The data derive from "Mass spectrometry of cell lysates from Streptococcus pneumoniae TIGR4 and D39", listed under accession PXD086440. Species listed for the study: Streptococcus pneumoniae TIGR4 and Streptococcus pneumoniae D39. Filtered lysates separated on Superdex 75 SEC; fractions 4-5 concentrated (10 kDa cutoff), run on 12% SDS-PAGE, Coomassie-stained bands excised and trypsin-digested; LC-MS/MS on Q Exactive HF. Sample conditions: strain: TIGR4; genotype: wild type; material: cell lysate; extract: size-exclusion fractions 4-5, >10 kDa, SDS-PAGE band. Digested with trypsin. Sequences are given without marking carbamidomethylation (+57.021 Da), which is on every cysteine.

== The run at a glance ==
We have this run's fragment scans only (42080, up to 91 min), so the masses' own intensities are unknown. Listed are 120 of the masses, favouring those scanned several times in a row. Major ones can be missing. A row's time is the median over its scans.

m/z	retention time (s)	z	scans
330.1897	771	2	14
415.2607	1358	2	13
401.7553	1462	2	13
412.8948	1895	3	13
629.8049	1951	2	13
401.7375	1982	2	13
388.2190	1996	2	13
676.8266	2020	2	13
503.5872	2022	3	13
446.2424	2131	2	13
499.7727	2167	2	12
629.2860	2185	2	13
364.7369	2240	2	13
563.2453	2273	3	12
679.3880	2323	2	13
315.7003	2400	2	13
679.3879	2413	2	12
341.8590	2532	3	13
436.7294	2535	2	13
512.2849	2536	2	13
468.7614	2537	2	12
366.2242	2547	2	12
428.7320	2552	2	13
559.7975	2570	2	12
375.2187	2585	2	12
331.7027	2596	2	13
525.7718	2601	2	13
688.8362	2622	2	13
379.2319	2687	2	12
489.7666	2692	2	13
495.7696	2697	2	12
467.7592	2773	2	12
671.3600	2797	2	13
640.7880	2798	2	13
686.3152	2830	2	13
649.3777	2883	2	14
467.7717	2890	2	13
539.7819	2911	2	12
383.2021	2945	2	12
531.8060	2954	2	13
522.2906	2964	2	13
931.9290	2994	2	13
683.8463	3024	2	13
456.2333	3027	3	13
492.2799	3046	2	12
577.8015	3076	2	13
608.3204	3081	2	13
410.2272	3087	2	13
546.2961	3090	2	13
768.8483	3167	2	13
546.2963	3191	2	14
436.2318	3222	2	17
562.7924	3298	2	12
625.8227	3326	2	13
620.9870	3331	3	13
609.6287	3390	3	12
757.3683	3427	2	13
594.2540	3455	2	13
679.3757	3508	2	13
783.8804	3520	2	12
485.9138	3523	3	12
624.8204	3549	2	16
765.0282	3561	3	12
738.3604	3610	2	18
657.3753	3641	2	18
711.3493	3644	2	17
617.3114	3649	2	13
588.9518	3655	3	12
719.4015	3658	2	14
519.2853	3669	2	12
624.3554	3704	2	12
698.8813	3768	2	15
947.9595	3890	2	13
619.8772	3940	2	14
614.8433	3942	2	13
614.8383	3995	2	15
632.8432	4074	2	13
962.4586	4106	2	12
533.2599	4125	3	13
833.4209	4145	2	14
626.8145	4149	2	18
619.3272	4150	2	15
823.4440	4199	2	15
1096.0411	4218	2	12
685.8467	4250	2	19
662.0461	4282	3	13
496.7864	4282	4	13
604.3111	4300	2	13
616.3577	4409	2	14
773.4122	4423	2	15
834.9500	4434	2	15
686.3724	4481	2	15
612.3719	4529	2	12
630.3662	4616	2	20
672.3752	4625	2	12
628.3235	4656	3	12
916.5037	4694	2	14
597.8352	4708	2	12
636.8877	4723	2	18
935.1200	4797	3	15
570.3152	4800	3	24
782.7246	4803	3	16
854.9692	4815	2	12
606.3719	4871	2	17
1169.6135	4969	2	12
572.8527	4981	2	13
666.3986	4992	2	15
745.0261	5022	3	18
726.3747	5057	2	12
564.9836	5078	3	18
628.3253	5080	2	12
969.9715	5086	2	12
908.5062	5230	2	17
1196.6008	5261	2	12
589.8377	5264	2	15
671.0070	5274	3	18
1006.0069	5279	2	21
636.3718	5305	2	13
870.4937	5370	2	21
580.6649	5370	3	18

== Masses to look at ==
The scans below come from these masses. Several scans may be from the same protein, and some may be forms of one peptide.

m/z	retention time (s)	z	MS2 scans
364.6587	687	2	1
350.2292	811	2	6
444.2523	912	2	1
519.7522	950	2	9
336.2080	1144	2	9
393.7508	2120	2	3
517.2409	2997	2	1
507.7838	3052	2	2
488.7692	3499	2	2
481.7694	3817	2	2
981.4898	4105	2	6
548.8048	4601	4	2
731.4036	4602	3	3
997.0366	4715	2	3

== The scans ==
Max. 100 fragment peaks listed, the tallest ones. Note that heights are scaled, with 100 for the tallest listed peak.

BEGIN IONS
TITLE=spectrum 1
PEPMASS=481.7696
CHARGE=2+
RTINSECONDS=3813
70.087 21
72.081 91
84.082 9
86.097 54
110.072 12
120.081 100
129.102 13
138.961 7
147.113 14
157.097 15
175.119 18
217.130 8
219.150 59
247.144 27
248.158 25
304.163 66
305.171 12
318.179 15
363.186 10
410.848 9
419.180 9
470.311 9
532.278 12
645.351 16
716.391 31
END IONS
Identified fragments: 175.119 (y1 +R), 304.163 (y2 +E), 419.180 (y3 +D), 532.278 (y4 +I), 645.351 (y5 +L), 716.391 (y6 +A), 247.144 (b2 +VF), 318.179 (b3 +A), 219.150 (a2), 72.081 (immonium V), 86.097 (immonium L/I), 120.081 (immonium F)
Peptide call: VFALIDER (prob. 0.99)

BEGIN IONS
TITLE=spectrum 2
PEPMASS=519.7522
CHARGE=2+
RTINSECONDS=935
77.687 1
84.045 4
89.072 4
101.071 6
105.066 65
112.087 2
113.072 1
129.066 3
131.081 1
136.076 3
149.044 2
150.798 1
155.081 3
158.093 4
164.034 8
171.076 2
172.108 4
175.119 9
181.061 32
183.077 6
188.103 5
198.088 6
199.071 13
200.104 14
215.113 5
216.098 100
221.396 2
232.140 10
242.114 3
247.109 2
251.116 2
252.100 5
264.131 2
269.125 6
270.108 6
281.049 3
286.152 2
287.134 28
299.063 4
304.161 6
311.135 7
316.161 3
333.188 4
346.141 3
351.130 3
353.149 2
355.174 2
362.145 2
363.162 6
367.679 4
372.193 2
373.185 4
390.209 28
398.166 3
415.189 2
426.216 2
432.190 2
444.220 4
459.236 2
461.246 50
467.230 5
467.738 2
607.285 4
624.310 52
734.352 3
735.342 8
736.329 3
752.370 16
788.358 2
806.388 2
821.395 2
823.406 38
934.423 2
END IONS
Identified fragments: 175.119 (y1 +R), 232.140 (y2 +G), 333.188 (y3 +T), 390.209 (y4 +G), 461.246 (y5 +A), 624.310 (y6 +Y), 752.370 (y7 +Q), 823.406 (y8 +A), 216.098 (b2 +SQ), 287.134 (b3 +A), 158.093 (y1-NH3), 215.113 (y2-NH3), 316.161 (y3-NH3), 373.185 (y4-NH3), 444.220 (y5-NH3), 607.285 (y6-NH3), 734.352 (y7-H2O), 735.342 (y7-NH3), 367.679 (y7-H2O(2+)), 467.230 (y9-H2O(2+)), 198.088 (b2-H2O), 199.071 (b2-NH3), 269.125 (b3-H2O), 270.108 (b3-NH3), 398.166 (b4-NH3), 188.103 (a2), 129.066 (AG internal), 172.108 (QA-CO internal), 200.104 (QA internal), 84.045 (immonium Q-NH3), 101.071 (immonium Q), 112.087 (immonium R-NH3), 136.076 (immonium Y)
Peptide call: SQAQYAGTGR (prob. 0.99)

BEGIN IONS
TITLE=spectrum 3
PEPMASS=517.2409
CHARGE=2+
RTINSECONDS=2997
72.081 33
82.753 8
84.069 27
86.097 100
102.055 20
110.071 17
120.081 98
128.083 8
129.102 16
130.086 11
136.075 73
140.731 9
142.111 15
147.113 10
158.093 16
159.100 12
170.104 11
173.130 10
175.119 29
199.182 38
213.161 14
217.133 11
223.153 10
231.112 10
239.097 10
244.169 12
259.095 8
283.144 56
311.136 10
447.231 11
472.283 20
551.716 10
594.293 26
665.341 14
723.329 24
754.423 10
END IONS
Identified fragments: 175.119 (y1 +R), 447.231 (y4 +QSG), 594.293 (y5 +F), 723.329 (y6 +E), 311.136 (b2 +FY), 158.093 (y1-NH3), 283.144 (a2), 102.055 (immonium E), 120.081 (immonium F), 136.075 (immonium Y)
Peptide call: FYEFQSGR (prob. 0.98)

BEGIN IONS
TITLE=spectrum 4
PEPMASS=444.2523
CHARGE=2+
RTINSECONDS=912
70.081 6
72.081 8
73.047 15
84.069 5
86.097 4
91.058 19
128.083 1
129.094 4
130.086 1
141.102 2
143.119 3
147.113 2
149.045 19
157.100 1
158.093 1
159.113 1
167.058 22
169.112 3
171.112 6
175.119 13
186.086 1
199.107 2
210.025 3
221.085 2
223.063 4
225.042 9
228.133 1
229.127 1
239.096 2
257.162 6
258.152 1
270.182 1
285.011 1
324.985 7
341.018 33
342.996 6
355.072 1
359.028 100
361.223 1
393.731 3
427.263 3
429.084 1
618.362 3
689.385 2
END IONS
Identified fragments: 175.119 (y1 +R), 361.223 (y3 +VS), 618.362 (y6 +GSI), 689.385 (y7 +A), 393.731 (y8(2+) +P), 199.107 (b2 +TP), 158.093 (y1-NH3), 171.112 (a2), 72.081 (immonium V), 86.097 (immonium L/I)
Peptide call: TPAGSIVSR (prob. 0.90)

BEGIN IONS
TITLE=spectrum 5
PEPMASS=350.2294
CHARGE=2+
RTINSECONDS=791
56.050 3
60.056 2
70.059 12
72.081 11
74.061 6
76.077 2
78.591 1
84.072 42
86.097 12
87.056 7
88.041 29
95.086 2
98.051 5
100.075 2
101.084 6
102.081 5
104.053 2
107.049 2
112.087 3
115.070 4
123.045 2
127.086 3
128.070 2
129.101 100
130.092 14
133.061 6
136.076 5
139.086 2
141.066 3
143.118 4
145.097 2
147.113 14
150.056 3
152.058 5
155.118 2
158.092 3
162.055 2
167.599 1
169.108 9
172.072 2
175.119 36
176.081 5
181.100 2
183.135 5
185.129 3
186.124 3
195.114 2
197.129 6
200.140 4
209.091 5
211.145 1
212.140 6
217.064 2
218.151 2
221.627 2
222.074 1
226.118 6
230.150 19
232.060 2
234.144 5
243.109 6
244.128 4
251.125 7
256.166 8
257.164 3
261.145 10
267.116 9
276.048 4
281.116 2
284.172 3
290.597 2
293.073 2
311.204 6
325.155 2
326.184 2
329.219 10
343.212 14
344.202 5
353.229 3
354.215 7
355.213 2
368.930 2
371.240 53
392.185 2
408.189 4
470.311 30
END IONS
Identified fragments: -
Peptide call: none found

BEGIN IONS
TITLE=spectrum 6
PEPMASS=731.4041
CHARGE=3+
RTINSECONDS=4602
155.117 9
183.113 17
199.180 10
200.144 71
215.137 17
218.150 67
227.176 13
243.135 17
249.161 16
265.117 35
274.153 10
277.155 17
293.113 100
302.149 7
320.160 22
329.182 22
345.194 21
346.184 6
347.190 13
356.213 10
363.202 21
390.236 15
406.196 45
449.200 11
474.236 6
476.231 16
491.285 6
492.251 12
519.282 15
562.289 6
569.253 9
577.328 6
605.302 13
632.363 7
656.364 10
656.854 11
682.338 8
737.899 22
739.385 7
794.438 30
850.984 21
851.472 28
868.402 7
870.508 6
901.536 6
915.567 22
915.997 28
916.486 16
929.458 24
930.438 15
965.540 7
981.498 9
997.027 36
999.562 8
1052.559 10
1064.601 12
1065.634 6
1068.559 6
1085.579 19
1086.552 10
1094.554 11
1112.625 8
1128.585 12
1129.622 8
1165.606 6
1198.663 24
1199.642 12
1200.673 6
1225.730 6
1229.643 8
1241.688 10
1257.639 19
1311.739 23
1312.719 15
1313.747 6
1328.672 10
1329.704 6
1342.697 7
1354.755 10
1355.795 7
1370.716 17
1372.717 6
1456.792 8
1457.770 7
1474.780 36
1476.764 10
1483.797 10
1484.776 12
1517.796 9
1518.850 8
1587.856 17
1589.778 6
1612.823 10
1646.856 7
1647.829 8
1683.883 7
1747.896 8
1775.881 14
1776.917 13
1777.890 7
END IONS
Identified fragments: 218.150 (y2 +AK), 347.190 (y3 +E), 476.231 (y4 +E), 929.458 (y8), 1085.579 (y9 +R), 1198.663 (y10 +I), 1311.739 (y11 +I), 656.364 (y11(2+)), 1474.780 (y12 +Y), 737.899 (y12(2+)), 1587.856 (y13 +L), 794.438 (y13(2+)), 850.984 (y14(2+) +I), 997.027 (y16(2+) +YE), 363.202 (b3 +AKY), 492.251 (b4 +E), 329.182 (y3-H2O), 1456.792 (y12-H2O), 1457.770 (y12-NH3), 1052.559 (y17-NH3(2+)), 183.113 (b2-NH3), 345.194 (b3-H2O), 474.236 (b4-H2O), 390.236 (ILY internal), 406.196 (YEI internal), 519.282 (YEIL internal)
Peptide call: AKYEILYIIRPNIEEEAK (prob. 0.99)

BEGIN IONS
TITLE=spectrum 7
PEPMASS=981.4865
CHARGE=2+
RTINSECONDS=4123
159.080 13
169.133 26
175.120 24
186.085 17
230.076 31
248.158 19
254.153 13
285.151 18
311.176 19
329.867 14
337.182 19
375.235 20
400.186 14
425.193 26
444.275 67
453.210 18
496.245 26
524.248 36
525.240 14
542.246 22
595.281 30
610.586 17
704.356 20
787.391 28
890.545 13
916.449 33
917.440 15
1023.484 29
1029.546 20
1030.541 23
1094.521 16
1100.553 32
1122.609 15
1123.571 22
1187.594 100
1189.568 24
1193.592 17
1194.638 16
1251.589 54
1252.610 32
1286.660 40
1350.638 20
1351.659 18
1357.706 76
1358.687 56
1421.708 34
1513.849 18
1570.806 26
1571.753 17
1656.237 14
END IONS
Identified fragments: -
Peptide call: unidentified

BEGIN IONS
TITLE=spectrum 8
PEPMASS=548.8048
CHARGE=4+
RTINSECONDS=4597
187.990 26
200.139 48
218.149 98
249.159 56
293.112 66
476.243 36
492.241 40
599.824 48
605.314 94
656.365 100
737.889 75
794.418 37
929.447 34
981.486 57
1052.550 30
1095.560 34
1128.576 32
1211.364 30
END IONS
Same neutral mass as scan 6, in a different charge state and at about the same time. Recurring here: scan 6's b4, y2, y4, y8, y11(2+) and y12(2+).
Identified fragments: 218.149 (y2 +AK), 476.243 (y4 +EE), 929.447 (y8), 599.824 (y10(2+) +IR), 656.365 (y11(2+) +I), 737.889 (y12(2+) +Y), 200.139 (b2 +AK), 492.241 (b4 +YE), 1052.550 (y17-NH3(2+)), 293.112 (YE internal)
Peptide call: AKYEILYIIRPNIEEEAK (prob. 0.90)

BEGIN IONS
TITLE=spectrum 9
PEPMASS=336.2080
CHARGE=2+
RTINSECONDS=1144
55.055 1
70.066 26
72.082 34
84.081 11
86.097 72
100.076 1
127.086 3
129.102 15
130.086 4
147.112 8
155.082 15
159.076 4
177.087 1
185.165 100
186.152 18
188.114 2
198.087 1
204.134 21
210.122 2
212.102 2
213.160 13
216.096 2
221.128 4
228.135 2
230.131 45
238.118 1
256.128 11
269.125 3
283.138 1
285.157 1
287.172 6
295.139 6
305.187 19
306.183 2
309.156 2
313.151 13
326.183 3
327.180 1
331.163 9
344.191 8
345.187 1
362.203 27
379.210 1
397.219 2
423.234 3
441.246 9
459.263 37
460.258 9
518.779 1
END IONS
Identified fragments: 147.112 (y1 +K), 204.134 (y2 +G), 362.203 (y4 +GT), 230.131 (y5(2+) +P), 213.160 (b2 +LV), 129.102 (y1-H2O), 130.086 (y1-NH3), 287.172 (y3-H2O), 344.191 (y4-H2O), 441.246 (y5-H2O), 221.128 (y5-H2O(2+)), 185.165 (a2), 127.086 (PG-CO internal), 155.082 (PG internal), 159.076 (GT internal), 198.087 (GTG-H2O internal), 216.096 (GTG internal), 238.118 (PGT-H2O internal), 256.128 (PGT internal), 313.151 (PGTG internal), 70.066 (immonium P), 72.082 (immonium V), 84.081 (immonium K-NH3), 86.097 (immonium L/I)
Peptide call: LVPGTGK (prob. 0.80)

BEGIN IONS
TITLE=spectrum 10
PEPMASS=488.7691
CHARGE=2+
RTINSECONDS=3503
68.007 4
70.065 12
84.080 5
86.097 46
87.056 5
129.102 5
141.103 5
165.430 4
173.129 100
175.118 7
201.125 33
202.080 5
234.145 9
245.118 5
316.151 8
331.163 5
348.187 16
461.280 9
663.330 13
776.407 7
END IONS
Identified fragments: 234.145 (y2 +SK), 348.187 (y3 +N), 461.280 (y4 +I), 663.330 (y6 +SD), 776.407 (y7 +L), 201.125 (b2 +SL), 129.102 (y1-H2O), 331.163 (y3-NH3), 173.129 (a2), 316.151 (LSD internal), 84.080 (immonium K-NH3), 86.097 (immonium L/I), 87.056 (immonium N)
Peptide call: SLLSDINSK (prob. 0.99)

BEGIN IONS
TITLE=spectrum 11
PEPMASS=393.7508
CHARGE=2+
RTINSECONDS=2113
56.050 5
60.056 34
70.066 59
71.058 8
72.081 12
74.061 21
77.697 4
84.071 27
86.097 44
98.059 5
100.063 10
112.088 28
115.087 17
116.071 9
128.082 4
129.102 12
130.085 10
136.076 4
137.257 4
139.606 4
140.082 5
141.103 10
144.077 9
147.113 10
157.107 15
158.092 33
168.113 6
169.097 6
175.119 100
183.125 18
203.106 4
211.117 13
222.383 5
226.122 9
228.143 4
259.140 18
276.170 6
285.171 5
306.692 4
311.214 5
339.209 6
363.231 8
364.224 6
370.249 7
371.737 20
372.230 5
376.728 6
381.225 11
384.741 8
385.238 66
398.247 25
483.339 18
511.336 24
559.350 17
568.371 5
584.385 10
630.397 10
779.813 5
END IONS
Identified fragments: 175.119 (y1 +R), 276.170 (y2 +T), 559.350 (y5 +GLL), 630.397 (y6 +A), 228.143 (b2 +RA), 285.171 (b3 +G), 398.247 (b4 +L), 511.336 (b5 +L), 306.692 (b6(2+) +T), 157.107 (y1-H2O), 158.092 (y1-NH3), 259.140 (y2-NH3), 372.230 (y3-NH3), 211.117 (b2-NH3), 381.225 (b4-NH3), 483.339 (a5), 384.741 (precursor-H2O(2+)), 385.238 (precursor-NH3(2+)), 74.061 (immonium T), 86.097 (immonium L/I), 112.088 (immonium R-NH3)
Peptide call: RAGLLTR (prob. 0.99)

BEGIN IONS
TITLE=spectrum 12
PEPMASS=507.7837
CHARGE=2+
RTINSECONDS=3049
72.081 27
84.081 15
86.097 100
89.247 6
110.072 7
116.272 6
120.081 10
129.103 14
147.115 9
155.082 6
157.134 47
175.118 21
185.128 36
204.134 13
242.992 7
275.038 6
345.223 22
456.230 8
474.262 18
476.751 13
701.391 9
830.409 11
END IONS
Identified fragments: 175.118 (y1 +R), 345.223 (y3 +GI), 474.262 (y4 +E), 701.391 (y6 +NI), 185.128 (b2 +LA), 157.134 (a2), 86.097 (immonium L/I)
Peptide call: LAENIEGIR (prob. 0.99)

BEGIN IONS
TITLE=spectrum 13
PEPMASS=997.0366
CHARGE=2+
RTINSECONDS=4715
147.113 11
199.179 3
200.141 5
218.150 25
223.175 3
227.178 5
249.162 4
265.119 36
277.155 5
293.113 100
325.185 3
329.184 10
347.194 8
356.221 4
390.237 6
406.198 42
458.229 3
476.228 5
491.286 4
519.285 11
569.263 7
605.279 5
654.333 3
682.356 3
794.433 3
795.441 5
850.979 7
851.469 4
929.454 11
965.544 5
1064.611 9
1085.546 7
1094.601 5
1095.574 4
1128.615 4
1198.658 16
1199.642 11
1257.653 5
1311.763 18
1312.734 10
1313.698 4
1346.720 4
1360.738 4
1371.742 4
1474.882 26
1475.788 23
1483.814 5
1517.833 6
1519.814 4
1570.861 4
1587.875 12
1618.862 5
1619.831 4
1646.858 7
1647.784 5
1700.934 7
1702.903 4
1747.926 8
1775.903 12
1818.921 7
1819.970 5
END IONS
Against scan 8, the neutral mass is about 199.13 Da lighter. Recurring here: that scan's y2 and y8. Shifted by that mass: that scan's b4 to 293.113 (b2 here).
Identified fragments: 147.113 (y1 +K), 218.150 (y2 +A), 347.194 (y3 +E), 476.228 (y4 +E), 605.279 (y5 +E), 929.454 (y8 +PNI), 1085.546 (y9 +R), 1198.658 (y10 +I), 1587.875 (y13 +LYI), 794.433 (y13(2+)), 1700.934 (y14 +I), 850.979 (y14(2+)), 293.113 (b2 +YE), 406.198 (b3 +I), 519.285 (b4 +L), 682.356 (b5 +Y), 795.441 (b6 +I), 1064.611 (b8 +IR), 1517.833 (b12), 1646.858 (b13 +E), 1775.903 (b14 +E), 200.141 (y2-H2O), 329.184 (y3-H2O), 458.229 (y4-H2O), 1570.861 (y13-NH3), 1371.742 (b11-NH3), 265.119 (a2), 491.286 (a4), 1747.926 (a14), 277.155 (LY internal), 325.185 (PNI internal), 390.237 (ILY internal)
Peptide call: YEILYIIRPNIEEEAK (prob. 0.99)

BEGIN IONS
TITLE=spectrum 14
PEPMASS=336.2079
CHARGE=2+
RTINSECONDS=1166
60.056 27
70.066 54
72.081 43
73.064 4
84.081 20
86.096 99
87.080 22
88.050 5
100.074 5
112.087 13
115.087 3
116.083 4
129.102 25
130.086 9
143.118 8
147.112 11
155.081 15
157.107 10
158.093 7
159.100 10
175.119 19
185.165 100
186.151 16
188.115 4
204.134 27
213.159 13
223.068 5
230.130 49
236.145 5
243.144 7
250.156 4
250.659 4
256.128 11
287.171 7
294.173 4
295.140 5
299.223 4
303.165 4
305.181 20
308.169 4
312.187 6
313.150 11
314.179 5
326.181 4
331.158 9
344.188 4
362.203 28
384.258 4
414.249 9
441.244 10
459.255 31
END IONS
Identified fragments: 147.112 (y1 +K), 204.134 (y2 +G), 305.181 (y3 +T), 362.203 (y4 +G), 459.255 (y5 +P), 230.130 (y5(2+)), 213.159 (b2 +LV), 129.102 (y1-H2O), 130.086 (y1-NH3), 287.171 (y3-H2O), 344.188 (y4-H2O), 441.244 (y5-H2O), 185.165 (a2), 155.081 (PG internal), 256.128 (PGT internal), 313.150 (PGTG internal), 70.066 (immonium P), 72.081 (immonium V), 84.081 (immonium K-NH3), 86.096 (immonium L/I)
Peptide call: LVPGTGK (prob. 0.80)

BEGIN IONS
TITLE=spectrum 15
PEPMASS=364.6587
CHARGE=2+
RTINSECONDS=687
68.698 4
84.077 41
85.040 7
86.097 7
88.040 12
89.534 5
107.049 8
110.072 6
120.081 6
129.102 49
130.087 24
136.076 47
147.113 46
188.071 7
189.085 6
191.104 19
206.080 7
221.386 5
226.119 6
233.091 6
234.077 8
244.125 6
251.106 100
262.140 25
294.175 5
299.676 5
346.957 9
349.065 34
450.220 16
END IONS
Identified fragments: -
Peptide call: no reliable match

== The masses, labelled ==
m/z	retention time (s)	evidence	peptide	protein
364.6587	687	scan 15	unknown	-
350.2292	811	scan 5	unknown	-
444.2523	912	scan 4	TPAGSIVSR	exp8
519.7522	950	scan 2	SQAQYAGTGR	rpsI
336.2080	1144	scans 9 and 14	LVPGTGK (uncertain)	rpsI, if the peptide is right
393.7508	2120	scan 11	RAGLLTR	rpsI
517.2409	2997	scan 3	FYEFQSGR	exp8
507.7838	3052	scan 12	LAENIEGIR	exp8
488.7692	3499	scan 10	SLLSDINSK	exp8
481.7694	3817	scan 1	VFALIDER	exp8
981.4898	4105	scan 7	unknown	-
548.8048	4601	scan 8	AKYEILYIIRPNIEEEAK	rpsF
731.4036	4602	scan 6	AKYEILYIIRPNIEEEAK	rpsF
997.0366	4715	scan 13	YEILYIIRPNIEEEAK	rpsF

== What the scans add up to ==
- Scans 1, 3, 4, 10 and 12: 5 peptides of Putative ABC transporter ATP-binding protein exp8 (exp8, P35598). These scans cover residues 116-124, 195-212, 316-323 and 390-397 of its 583 residues.
- Scans 2 and 11: 2 peptides of Small ribosomal subunit protein uS9 (rpsI, Q04MF5). These scans cover residues 2-11 and 100-106 of its 130 residues. Scans 9 and 14 may belong here too.
- Scans 6, 8 and 13: 2 peptides of Small ribosomal subunit protein bS6 (rpsF, Q04JK8). These scans cover residues 2-19 of its 96 residues.